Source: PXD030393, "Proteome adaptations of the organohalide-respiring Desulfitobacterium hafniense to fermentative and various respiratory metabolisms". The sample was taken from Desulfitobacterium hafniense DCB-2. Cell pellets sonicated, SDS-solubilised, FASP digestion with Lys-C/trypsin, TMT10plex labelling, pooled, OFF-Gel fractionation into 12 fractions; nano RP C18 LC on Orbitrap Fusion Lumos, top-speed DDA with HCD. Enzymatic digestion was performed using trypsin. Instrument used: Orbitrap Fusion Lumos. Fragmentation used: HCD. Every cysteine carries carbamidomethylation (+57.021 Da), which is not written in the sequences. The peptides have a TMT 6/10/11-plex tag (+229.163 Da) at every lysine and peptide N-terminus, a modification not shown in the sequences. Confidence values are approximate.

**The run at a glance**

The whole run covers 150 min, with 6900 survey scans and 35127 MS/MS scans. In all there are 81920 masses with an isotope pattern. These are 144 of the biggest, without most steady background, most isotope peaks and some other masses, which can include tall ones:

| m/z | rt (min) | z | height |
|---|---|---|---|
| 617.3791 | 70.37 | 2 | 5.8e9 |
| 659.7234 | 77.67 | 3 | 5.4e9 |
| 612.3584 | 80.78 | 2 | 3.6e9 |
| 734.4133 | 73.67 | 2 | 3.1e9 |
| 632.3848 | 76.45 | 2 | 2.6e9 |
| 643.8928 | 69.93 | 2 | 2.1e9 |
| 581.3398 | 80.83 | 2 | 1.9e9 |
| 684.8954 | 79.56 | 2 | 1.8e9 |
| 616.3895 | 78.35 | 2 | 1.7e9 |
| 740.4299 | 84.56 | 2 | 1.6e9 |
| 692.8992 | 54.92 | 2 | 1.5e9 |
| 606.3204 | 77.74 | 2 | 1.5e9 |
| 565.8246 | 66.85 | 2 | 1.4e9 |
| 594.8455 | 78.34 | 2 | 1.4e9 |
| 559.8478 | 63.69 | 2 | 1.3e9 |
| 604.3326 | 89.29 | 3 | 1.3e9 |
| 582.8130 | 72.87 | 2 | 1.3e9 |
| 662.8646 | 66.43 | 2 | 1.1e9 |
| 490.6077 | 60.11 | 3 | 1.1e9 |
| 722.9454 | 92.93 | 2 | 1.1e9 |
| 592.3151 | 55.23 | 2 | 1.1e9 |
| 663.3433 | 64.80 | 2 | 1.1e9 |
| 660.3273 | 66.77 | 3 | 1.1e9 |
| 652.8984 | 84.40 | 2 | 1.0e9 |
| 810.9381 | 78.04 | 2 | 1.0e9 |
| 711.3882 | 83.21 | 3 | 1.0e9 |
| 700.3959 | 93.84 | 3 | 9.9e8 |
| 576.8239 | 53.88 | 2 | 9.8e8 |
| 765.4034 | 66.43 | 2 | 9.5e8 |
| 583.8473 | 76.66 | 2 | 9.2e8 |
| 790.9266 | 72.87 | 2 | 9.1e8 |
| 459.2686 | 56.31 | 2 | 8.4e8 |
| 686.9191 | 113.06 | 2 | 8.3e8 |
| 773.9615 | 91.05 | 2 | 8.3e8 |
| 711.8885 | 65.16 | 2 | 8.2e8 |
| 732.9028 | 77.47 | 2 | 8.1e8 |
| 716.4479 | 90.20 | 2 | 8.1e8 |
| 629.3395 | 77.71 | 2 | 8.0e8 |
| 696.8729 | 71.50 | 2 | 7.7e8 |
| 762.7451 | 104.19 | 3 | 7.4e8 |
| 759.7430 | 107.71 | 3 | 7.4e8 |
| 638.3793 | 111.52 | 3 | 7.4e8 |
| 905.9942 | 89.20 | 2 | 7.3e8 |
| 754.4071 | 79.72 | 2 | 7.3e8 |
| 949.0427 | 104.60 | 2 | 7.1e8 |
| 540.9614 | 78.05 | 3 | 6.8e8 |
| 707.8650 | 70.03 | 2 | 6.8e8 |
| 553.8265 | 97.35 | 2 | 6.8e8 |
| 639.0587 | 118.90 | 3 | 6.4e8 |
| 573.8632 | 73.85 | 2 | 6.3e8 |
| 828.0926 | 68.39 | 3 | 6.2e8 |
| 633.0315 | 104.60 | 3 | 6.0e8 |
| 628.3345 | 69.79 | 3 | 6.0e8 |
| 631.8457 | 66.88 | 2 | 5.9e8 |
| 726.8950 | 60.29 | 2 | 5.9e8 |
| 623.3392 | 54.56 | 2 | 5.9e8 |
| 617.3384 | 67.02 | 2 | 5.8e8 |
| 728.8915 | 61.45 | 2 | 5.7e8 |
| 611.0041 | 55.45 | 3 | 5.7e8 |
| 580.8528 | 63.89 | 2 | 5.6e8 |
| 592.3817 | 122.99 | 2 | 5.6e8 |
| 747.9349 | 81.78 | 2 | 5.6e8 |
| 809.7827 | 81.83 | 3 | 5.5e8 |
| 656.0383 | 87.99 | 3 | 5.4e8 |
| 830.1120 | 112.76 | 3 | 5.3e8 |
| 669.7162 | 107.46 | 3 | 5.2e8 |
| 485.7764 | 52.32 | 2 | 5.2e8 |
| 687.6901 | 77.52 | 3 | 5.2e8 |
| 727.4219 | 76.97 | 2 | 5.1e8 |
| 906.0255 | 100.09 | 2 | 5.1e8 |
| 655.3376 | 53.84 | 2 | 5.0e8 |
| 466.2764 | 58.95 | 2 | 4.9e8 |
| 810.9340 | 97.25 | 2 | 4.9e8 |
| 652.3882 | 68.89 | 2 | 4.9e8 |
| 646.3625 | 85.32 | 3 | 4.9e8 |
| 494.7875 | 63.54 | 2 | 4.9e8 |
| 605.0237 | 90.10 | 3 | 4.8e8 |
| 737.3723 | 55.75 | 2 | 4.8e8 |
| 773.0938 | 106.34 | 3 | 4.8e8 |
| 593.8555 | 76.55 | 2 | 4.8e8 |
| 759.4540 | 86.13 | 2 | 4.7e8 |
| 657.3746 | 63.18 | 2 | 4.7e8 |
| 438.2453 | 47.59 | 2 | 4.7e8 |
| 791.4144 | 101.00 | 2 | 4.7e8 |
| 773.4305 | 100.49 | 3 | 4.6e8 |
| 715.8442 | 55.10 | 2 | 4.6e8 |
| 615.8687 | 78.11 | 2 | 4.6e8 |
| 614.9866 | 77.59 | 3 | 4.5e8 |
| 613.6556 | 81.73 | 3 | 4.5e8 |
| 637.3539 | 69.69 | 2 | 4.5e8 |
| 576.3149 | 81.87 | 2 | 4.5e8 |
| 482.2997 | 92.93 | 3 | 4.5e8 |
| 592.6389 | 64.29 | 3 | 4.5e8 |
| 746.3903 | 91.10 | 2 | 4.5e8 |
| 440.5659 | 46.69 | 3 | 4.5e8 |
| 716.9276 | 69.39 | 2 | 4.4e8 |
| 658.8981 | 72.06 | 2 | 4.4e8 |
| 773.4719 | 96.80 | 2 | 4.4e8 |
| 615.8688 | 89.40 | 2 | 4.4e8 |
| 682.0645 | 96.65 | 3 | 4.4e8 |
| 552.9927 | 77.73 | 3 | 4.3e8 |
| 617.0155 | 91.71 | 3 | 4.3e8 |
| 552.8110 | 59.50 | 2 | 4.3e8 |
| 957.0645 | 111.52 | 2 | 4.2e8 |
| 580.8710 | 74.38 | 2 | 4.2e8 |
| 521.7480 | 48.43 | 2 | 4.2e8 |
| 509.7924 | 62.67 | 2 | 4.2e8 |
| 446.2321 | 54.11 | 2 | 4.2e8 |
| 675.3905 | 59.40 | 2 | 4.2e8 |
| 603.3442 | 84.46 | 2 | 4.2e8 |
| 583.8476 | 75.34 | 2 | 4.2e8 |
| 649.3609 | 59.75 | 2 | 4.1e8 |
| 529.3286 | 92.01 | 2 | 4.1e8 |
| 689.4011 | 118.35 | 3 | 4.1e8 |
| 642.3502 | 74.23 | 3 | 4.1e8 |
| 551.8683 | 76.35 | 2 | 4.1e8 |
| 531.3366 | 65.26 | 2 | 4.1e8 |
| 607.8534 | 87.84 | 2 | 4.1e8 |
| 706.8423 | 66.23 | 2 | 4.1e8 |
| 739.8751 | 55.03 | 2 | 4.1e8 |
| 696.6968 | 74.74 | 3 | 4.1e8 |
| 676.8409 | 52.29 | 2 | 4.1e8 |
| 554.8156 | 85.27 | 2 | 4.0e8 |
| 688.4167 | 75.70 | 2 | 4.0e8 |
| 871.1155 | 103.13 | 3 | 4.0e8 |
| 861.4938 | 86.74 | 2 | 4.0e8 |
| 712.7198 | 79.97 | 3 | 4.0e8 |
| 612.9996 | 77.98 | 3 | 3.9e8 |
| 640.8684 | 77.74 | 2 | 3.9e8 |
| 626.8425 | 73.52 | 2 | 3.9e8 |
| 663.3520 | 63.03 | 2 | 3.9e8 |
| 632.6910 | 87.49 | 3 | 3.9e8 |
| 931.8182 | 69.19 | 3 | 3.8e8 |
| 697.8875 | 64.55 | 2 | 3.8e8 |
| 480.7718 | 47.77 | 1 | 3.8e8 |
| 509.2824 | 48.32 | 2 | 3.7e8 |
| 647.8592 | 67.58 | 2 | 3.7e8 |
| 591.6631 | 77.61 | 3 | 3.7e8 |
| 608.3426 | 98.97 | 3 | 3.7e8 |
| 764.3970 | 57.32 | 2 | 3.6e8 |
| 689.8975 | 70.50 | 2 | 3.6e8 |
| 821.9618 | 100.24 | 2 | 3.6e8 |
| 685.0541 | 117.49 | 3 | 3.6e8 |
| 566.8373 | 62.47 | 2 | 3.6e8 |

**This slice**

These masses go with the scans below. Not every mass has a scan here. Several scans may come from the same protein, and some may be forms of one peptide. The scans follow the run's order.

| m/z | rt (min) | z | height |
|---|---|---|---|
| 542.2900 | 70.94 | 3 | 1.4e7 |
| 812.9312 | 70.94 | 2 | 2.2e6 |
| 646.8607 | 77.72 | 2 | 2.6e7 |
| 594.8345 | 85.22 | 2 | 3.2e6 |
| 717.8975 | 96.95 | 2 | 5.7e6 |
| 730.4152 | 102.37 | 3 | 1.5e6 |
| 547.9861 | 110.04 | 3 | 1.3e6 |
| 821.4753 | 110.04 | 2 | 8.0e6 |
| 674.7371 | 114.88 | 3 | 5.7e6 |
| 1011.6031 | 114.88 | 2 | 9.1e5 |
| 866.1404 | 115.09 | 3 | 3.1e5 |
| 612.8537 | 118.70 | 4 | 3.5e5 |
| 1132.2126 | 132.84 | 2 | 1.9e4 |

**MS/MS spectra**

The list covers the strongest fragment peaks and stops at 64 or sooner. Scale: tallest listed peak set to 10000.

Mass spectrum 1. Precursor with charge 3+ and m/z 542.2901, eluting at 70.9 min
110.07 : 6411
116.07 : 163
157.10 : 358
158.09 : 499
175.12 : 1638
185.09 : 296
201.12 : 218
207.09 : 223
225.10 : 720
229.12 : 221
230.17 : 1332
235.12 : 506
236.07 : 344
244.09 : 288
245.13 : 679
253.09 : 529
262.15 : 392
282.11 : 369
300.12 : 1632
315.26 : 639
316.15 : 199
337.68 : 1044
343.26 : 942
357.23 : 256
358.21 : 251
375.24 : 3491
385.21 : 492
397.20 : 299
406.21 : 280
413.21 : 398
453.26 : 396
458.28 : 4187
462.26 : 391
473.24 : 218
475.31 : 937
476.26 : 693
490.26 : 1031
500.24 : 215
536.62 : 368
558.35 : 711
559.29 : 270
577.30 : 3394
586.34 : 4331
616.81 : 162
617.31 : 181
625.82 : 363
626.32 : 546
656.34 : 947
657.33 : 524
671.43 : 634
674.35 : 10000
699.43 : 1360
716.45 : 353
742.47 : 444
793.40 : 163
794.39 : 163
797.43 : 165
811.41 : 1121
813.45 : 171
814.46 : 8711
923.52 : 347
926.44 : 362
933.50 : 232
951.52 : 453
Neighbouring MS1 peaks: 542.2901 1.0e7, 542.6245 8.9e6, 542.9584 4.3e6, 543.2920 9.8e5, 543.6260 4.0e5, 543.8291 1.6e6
Matched peaks: 175.12 y1 +R, 262.15 y2 +S, 375.24 y3 +L, 490.26 y4 +D, 577.30 y5 +S, 674.35 y6 +P, 337.68 y6²⁺, 811.41 y7 +H, 406.21 y7²⁺, 926.44 y8 +D, 343.26 b1 +I, 458.28 b2 +D, 586.34 b3 +Q, 699.43 b4 +L, 814.46 b5 +D, 951.52 b6 +H, 476.26 b6²⁺, 625.82 b9²⁺ +PSD, 158.09 y1-NH3, 245.13 y2-NH3, 357.23 y3-H2O, 358.21 y3-NH3, 473.24 y4-NH3, 559.29 y5-H2O, 656.34 y6-H2O, 657.33 y6-NH3, 793.40 y7-H2O, 794.39 y7-NH3, 397.20 y7-H2O²⁺, 797.43 b5-NH3, 933.50 b6-H2O, 616.81 b9-H2O²⁺, 315.26 a1, 558.35 a3, 671.43 a4, 923.52 a6, 157.10 int. PS-CO, 185.09 int. PS, 201.12 int. LS, 225.10 int. DH-CO, 229.12 int. LD, 235.12 int. HP, 244.09 int. DQ, 253.09 int. DH, 282.11 int. PSD-H2O, 300.12 int. PSD, 316.15 int. SDL, 413.21 int. PSDL, 500.24 int. PSDLS, 110.07 H immonium, 230.17 whole tag, 617.31 b9-H2O²⁺ M+1, 626.32 b9²⁺ M+1
Best match: IDQLDHPSDLSR - 99%
Source protein: GTPase HflX (hflX, B8FWD8)

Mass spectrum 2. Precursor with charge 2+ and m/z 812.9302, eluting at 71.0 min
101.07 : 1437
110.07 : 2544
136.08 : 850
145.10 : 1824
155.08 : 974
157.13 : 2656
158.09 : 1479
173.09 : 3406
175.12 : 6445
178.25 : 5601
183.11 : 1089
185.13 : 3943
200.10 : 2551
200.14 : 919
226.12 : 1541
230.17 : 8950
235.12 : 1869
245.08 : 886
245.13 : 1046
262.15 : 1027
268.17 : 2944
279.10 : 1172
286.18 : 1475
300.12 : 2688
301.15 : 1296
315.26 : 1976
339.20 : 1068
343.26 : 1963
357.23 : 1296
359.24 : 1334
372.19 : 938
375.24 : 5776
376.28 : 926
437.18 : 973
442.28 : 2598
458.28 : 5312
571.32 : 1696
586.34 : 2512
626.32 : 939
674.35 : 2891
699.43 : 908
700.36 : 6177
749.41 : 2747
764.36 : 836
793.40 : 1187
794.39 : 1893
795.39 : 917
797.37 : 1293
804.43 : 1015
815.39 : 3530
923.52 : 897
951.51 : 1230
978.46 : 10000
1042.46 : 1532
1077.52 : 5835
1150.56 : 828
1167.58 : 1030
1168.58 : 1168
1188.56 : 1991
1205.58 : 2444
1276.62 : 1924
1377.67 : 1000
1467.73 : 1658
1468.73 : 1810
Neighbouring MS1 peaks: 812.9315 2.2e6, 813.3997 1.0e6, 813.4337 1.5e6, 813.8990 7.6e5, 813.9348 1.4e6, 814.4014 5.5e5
The same neutral mass as scan 1, in a different charge state and at about the same time. The peaks in common include scan 1's b2, b3, b4, b6, y1, y2, y3 and y6.
Matched peaks: 175.12 y1 +R, 262.15 y2 +S, 375.24 y3 +L, 674.35 y6 +PSD, 1167.58 y10, 343.26 b1 +I, 458.28 b2 +D, 586.34 b3 +Q, 699.43 b4 +L, 951.51 b6 +DH, 158.09 y1-NH3, 245.13 y2-NH3, 357.23 y3-H2O, 793.40 y7-H2O, 1150.56 y10-NH3, 315.26 a1, 923.52 a6, 300.12 int. PSD, 437.18 int. DHPS, 101.07 Q immonium, 110.07 H immonium, 230.17 whole tag, 1168.58 y10 M+1
Best match: IDQLDHPSDLSR - 99%
Source protein: GTPase HflX (hflX, B8FWD8)

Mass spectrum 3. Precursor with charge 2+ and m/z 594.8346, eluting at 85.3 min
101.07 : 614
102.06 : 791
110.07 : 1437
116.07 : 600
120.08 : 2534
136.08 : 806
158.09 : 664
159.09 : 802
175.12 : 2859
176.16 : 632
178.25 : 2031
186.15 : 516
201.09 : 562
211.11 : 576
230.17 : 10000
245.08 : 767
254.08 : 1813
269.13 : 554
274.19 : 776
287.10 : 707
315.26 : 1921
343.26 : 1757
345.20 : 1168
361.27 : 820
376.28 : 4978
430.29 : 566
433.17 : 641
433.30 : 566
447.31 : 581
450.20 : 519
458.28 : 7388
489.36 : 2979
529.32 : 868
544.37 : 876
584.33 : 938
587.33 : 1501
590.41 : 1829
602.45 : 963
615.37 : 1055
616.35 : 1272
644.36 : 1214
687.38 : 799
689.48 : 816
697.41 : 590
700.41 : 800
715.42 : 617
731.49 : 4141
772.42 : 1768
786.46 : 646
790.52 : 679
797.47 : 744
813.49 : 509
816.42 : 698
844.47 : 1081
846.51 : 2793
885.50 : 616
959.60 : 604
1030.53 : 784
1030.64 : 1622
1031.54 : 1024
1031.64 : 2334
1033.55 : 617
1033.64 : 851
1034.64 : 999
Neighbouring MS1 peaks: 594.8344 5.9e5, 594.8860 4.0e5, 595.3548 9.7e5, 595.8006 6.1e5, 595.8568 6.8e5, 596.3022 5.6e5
Matched peaks: 175.12 y1 +R, 844.47 y6, 345.20 b1 +D, 458.28 b2 +L, 644.36 b3 +W, 772.42 b4 +Q, 885.50 b5 +I, 158.09 y1-NH3, 430.29 a2, 101.07 Q immonium, 102.06 E immonium, 159.09 W immonium, 230.17 whole tag
Best match: DLWQIER - 99%
Source protein: Transposase IS1634 family protein (Dhaf_1448, B8FNX6)

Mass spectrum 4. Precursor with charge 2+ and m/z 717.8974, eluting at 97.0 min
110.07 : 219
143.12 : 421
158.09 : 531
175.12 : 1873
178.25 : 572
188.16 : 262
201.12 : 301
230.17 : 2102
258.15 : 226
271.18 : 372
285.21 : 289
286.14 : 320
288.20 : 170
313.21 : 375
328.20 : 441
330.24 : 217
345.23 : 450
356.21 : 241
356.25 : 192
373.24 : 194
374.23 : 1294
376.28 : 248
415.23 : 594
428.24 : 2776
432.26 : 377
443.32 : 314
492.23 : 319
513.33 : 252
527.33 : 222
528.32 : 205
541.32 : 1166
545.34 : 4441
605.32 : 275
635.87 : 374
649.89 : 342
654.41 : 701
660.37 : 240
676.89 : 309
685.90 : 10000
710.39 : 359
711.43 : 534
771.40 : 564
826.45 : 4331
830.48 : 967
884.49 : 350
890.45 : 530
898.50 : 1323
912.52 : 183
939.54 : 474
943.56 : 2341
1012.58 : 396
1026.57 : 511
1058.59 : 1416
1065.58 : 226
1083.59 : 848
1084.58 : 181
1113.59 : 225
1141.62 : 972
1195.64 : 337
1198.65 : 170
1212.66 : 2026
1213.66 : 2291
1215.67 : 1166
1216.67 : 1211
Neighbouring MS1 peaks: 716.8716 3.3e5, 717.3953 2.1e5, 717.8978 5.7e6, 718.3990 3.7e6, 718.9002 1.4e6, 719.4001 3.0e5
Matched peaks: 175.12 y1 +R, 288.20 y2 +I, 345.23 y3 +G, 432.26 y4 +S, 545.34 y5 +I, 660.37 y6 +D, 830.48 y8 +LG, 943.56 y9 +I, 1058.59 y10 +D, 492.23 b2 +M[+15.9949]D, 605.32 b3 +I, 890.45 b6 +LGD, 158.09 y1-NH3, 271.18 y2-NH3, 328.20 y3-NH3, 415.23 y4-NH3, 527.33 y5-H2O, 528.32 y5-NH3, 428.24 b2-CH4SO, 541.32 b3-CH4SO, 654.41 b4-CH4SO, 711.43 b5-CH4SO, 826.45 b6-CH4SO, 939.54 b7-CH4SO, 1026.57 b8-CH4SO, 1083.59 b9-CH4SO, 685.90 precursor-CH4SO²⁺, 258.15 int. ISG, 286.14 int. LGD, 230.17 whole tag
Best match: M[+15.9949]DILGDISGIR - 99%
Source protein: GTPase HflX (hflX, B8FWD8)

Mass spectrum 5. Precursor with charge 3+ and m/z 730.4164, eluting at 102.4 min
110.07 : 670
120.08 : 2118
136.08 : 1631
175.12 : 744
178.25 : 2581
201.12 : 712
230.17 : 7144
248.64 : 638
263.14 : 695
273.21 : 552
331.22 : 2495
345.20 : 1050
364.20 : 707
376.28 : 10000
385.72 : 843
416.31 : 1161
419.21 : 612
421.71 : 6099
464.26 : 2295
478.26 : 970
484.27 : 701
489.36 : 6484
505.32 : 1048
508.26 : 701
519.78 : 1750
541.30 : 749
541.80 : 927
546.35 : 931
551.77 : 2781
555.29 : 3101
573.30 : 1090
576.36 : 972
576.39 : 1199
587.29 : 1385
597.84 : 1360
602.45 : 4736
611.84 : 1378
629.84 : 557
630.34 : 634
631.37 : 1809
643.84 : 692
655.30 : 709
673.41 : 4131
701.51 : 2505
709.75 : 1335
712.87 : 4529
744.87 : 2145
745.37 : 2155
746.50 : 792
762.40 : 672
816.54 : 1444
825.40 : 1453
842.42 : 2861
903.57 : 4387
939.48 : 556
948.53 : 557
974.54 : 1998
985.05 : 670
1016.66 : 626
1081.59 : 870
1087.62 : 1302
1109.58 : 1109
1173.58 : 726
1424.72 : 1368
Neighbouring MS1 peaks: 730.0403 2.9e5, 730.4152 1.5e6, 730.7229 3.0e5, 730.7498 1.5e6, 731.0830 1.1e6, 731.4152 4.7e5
Matched peaks: 376.28 y1 +K, 489.36 y2 +L, 602.45 y3 +L, 701.51 y4 +V, 816.54 y5 +D, 903.57 y6 +S, 1016.66 y7 +I, 345.20 b1 +D, 364.20 b4²⁺ +RPE, 842.42 b5 +D, 421.71 b5²⁺, 478.26 b6²⁺ +I, 551.77 b7²⁺ +M[+15.9949], 1173.58 b8 +A, 587.29 b8²⁺, 643.84 b9²⁺ +I, 744.87 b11²⁺ +SD, 484.27 b2-NH3, 825.40 b5-NH3, 1109.58 b8-CH4SO, 1424.72 b11-CH4SO, 201.12 int. IS, 230.17 whole tag, 745.37 b11²⁺ M+1
Best match: DRPEDIM[+15.9949]AISDVLLK - 99%
Source protein: PAS modulated sigma54 specific transcriptional regulator, Fis family (Dhaf_0604, B8FV24)

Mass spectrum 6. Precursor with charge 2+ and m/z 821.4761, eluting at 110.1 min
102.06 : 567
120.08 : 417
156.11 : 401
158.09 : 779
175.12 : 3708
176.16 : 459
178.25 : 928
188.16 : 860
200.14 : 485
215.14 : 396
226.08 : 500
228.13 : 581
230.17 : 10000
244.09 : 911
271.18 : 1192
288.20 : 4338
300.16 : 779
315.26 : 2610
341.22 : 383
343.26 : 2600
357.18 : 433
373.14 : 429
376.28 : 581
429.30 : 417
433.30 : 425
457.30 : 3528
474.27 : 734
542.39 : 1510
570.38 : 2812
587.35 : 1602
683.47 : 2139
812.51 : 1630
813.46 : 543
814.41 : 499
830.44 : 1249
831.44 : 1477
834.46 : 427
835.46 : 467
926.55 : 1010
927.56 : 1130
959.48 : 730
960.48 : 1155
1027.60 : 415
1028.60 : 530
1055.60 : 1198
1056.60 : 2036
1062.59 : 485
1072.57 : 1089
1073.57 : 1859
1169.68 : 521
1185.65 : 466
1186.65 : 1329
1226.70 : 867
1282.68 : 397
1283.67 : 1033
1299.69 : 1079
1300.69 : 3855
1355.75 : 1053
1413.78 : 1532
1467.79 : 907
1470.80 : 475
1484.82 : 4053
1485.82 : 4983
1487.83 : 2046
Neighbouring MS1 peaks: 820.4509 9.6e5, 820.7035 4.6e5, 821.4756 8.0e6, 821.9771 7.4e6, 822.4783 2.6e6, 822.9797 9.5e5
Matched peaks: 175.12 y1 +R, 288.20 y2 +I, 474.27 y4 +GE, 587.35 y5 +L, 830.44 y7 +NE, 959.48 y8 +E, 1072.57 y9 +L, 1185.65 y10 +L, 1299.69 y11 +N, 343.26 b1 +I, 457.30 b2 +N, 570.38 b3 +L, 683.47 b4 +L, 812.51 b5 +E, 926.55 b6 +N, 1055.60 b7 +E, 158.09 y1-NH3, 271.18 y2-NH3, 1282.68 y11-NH3, 315.26 a1, 429.30 a2, 542.39 a3, 1027.60 a7, 200.14 int. NL-CO, 226.08 int. EN-H2O, 228.13 int. NL, 244.09 int. EN, 300.16 int. ELG, 341.22 int. NLL, 357.18 int. LEN, 373.14 int. ENE, 102.06 E immonium, 230.17 whole tag, 927.56 b6 M+1, 1028.60 a7 M+1
Best match: INLLENELGEIR - 99%
Source protein: GTPase HflX (hflX, B8FWD8)

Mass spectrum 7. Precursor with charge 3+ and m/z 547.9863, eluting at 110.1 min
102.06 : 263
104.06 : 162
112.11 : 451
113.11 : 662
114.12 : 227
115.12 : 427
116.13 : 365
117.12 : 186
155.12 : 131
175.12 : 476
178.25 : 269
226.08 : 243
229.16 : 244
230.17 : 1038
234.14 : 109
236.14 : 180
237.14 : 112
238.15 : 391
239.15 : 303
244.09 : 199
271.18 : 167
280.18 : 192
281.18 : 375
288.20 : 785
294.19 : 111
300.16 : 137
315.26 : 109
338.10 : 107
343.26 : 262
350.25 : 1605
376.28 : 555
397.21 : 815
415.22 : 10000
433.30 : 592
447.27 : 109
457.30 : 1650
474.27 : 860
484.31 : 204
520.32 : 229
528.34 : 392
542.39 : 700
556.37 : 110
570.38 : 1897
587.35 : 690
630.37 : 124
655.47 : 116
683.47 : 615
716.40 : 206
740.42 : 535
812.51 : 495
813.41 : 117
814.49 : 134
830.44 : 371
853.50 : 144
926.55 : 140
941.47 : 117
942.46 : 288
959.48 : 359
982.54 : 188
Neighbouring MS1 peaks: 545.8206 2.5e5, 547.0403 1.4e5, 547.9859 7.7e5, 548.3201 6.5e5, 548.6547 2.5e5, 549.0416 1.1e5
The same neutral mass as scan 6, at another charge and at about the same time. Shared peaks include that scan's b5, b6, y1, y2, y4, y5, y7 and y8.
Matched peaks: 175.12 y1 +R, 288.20 y2 +I, 474.27 y4 +GE, 587.35 y5 +L, 716.40 y6 +E, 830.44 y7 +N, 959.48 y8 +E, 343.26 b1 +I, 457.30 b2 +N, 570.38 b3 +L, 683.47 b4 +L, 812.51 b5 +E, 926.55 b6 +N, 271.18 y2-NH3, 813.41 y7-NH3, 941.47 y8-H2O, 942.46 y8-NH3, 315.26 a1, 542.39 a3, 655.47 a4, 300.16 int. ELG, 102.06 E immonium, 230.17 whole tag
Best match: INLLENELGEIR - 99%
Source protein: GTPase HflX (hflX, B8FWD8)

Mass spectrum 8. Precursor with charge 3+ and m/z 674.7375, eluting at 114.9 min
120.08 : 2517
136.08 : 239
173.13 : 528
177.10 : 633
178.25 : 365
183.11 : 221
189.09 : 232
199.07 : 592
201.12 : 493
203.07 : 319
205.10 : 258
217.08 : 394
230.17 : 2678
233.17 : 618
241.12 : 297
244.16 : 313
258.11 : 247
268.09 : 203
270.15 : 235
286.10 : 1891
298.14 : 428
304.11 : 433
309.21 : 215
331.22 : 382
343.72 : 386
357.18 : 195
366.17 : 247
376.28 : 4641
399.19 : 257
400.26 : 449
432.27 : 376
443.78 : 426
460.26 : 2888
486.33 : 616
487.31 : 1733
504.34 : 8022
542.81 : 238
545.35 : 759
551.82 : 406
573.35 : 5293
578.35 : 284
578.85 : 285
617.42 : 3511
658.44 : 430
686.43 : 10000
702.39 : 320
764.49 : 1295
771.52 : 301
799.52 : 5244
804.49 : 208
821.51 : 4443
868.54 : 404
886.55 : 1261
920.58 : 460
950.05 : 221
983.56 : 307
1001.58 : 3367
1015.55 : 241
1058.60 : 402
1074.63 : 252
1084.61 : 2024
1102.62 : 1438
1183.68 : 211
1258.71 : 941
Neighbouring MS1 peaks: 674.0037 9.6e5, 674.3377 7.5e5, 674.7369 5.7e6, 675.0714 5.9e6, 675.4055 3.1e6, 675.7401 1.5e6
Matched peaks: 376.28 y1 +K, 504.34 y2 +Q, 617.42 y3 +I, 309.21 y3²⁺, 764.49 y4 +F, 821.51 y5 +G, 920.58 y6 +V, 331.22 b1 +T, 460.26 b2 +E, 573.35 b3 +I, 686.43 b4 +L, 799.52 b5 +L, 886.55 b6 +S, 1001.58 b7 +D, 1102.62 b8 +T, 1258.71 b10 +VG, 486.33 y2-H2O, 487.31 y2-NH3, 244.16 y2-NH3²⁺, 804.49 y5-NH3, 868.54 b6-H2O, 983.56 b7-H2O, 1084.61 b8-H2O, 1183.68 b9-H2O, 432.27 a2, 545.35 a3, 658.44 a4, 771.52 a5, 1074.63 a8, 173.13 int. LS-CO, 177.10 int. GF-CO, 183.11 int. LS-H2O, 189.09 int. DT-CO, 199.07 int. DT-H2O, 201.12 int. LS, 203.07 int. SD, 205.10 int. GF, 217.08 int. DT, 286.10 int. SDT-H2O, 304.11 int. SDT, 120.08 F immonium, 230.17 whole tag
Best match: TEILLSDTVGFIQK - 99%
Source protein: GTPase HflX (hflX, B8FWD8)

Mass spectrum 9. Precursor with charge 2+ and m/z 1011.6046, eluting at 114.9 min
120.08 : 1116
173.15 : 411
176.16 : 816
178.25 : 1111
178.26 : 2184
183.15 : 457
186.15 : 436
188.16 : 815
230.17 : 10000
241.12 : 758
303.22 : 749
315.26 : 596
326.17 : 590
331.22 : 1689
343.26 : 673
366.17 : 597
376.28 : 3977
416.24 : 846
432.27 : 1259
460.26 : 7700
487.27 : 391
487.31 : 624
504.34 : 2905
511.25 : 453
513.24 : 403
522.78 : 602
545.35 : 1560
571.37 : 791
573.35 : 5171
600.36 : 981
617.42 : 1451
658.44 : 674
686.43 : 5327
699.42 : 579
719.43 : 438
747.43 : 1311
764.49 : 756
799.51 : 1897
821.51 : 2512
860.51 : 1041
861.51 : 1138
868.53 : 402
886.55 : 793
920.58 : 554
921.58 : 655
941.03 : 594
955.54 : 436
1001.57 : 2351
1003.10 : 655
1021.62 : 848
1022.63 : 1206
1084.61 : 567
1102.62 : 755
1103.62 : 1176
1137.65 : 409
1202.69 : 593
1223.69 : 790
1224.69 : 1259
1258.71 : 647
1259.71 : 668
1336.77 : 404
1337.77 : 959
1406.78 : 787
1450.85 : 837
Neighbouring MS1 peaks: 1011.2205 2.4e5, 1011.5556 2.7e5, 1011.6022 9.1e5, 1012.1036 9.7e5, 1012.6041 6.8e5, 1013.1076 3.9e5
The same neutral mass as scan 8, at another charge and at about the same time. The peaks in common include scan 8's b8, b10, y1, y2, y3, y4, y5 and y6.
Matched peaks: 376.28 y1 +K, 504.34 y2 +Q, 617.42 y3 +I, 764.49 y4 +F, 821.51 y5 +G, 920.58 y6 +V, 1021.62 y7 +T, 1223.69 y9 +SD, 1336.77 y10 +L, 331.22 b1 +T, 460.26 b2 +E, 573.35 b3 +I, 686.43 b4 +L, 799.51 b5 +L, 886.55 b6 +S, 1001.57 b7 +D, 1102.62 b8 +T, 1258.71 b10 +VG, 487.31 y2-NH3, 868.53 b6-H2O, 1084.61 b8-H2O, 303.22 a1, 432.27 a2, 545.35 a3, 658.44 a4, 120.08 F immonium, 230.17 whole tag, 1259.71 b10 M+1
Best match: TEILLSDTVGFIQK - 99%
Source protein: GTPase HflX (hflX, B8FWD8)

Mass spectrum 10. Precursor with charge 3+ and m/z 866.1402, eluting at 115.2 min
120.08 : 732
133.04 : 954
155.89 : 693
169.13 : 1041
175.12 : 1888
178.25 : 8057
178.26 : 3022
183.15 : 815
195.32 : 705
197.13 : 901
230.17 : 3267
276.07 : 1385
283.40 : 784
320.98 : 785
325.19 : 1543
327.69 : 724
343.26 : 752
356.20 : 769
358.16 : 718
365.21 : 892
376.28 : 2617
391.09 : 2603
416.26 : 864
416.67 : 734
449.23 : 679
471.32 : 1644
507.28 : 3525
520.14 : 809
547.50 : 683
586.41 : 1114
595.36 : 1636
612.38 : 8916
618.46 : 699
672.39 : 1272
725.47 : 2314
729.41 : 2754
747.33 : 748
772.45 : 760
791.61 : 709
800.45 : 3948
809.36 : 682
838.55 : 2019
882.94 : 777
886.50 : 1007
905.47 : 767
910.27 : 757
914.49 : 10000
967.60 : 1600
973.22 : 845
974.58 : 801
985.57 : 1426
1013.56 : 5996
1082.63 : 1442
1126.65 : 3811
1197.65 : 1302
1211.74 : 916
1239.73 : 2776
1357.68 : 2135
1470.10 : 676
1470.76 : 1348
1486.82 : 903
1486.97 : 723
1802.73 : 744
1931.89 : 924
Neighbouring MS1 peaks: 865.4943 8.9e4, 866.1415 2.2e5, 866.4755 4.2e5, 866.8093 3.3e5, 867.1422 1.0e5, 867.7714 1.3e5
Matched peaks: 175.12 y1 +R, 416.26 y3 +QL, 612.38 y5 +PV, 725.47 y6 +L, 838.55 y7 +L, 967.60 y8 +E, 1082.63 y9 +D, 1197.65 y10 +D, 1357.68 y11 +C, 1470.76 y12 +I, 343.26 b1 +L, 471.32 b2 +Q, 672.39 b4 +NS, 729.41 b5 +G, 800.45 b6 +A, 914.49 b7 +N, 1013.56 b8 +V, 1126.65 b9 +L, 1239.73 b10 +I, 595.36 y5-NH3, 772.45 a6, 886.50 a7, 985.57 a8, 1211.74 a10, 169.13 int. PV-CO, 197.13 int. PV, 276.07 int. CD, 325.19 int. PVQ, 358.16 int. DEL, 391.09 int. CDD, 520.14 int. CDDE, 133.04 C(cam) immonium, 230.17 whole tag
Best match: LQNSGANVLICDDELLPVQLR - 99%
Source protein: GTPase HflX (hflX, B8FWD8)

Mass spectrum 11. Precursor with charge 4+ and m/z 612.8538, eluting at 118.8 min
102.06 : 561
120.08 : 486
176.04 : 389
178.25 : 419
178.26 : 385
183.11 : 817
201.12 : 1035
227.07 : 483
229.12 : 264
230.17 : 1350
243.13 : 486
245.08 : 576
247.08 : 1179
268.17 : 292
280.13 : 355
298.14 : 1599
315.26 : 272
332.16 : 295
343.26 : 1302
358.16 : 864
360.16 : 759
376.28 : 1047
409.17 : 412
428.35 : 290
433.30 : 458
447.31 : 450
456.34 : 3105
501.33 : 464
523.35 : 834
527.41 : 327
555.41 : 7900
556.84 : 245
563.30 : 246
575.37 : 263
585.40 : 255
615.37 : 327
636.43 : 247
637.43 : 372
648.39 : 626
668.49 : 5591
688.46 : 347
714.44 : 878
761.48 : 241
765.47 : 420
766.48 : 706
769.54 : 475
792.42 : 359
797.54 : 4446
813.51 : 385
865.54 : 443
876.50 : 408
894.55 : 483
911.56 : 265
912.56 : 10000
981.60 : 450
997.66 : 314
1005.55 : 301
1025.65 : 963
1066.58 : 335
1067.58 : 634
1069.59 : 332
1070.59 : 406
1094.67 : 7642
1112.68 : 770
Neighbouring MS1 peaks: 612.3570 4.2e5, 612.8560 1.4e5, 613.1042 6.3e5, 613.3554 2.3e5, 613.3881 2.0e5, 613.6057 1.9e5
Matched peaks: 376.28 y1 +K, 447.31 y2 +A, 575.37 y3 +Q, 688.46 y4 +L, 997.66 y7 +PLV, 501.33 b3 +GTI, 648.39 b4 +F, 761.48 b5 +L, 876.50 b6 +D, 1005.55 b7 +E, 102.06 E immonium, 120.08 F immonium, 230.17 whole tag
Best match: GTIFLDEIGEM[+15.9949]PLVLQAK - 90%
Source protein: PAS modulated sigma54 specific transcriptional regulator, Fis family (Dhaf_0604, B8FV24)

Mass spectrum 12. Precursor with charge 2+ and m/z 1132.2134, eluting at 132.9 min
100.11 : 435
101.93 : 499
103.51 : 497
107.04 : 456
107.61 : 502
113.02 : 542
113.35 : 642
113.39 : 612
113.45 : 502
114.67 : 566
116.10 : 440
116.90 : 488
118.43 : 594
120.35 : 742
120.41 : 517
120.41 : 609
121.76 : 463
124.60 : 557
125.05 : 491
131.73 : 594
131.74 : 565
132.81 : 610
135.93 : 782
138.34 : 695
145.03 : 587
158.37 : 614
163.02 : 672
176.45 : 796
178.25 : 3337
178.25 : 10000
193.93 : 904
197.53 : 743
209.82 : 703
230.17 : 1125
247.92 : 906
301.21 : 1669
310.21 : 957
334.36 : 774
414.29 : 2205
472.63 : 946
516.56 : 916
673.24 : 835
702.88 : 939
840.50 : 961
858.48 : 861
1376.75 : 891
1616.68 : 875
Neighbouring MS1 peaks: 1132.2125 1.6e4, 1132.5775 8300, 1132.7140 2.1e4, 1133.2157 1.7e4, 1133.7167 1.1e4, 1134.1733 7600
Matched peaks: nothing assigned
Best match: not identified

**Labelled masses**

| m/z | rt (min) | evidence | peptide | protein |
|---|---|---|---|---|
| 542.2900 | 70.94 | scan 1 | IDQLDHPSDLSR | hflX |
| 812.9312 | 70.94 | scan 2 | IDQLDHPSDLSR | hflX |
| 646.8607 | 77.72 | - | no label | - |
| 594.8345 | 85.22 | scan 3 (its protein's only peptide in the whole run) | DLWQIER | Transposase IS1634 family protein (B8FNX6) (rests on one peptide) |
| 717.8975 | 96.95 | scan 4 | M[+15.9949]DILGDISGIR | hflX |
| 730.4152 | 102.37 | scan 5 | DRPEDIM[+15.9949]AISDVLLK | PAS modulated sigma54 specific transcriptional regulator, Fis family (B8FV24) |
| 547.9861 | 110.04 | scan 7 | INLLENELGEIR | hflX |
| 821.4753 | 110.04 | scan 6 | INLLENELGEIR | hflX |
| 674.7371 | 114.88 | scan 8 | TEILLSDTVGFIQK | hflX |
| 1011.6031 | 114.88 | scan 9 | TEILLSDTVGFIQK | hflX |
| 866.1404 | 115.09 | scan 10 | LQNSGANVLICDDELLPVQLR | hflX |
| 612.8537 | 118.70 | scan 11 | GTIFLDEIGEM[+15.9949]PLVLQAK | PAS modulated sigma54 specific transcriptional regulator, Fis family (B8FV24) |
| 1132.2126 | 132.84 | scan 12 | no label | - |

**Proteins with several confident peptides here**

- Scans 1, 2, 4, 6, 7, 8, 9 and 10: 5 peptides of GTPase HflX (hflX, B8FWD8). These scans cover residues 1-11, 234-254, 335-346, 415-428 and 489-500 of its 530 residues.
- Scans 5 and 11: 2 peptides of PAS modulated sigma54 specific transcriptional regulator, Fis family (Dhaf_0604, B8FV24). These scans cover residues 249-266 and 328-342 of its 476 residues.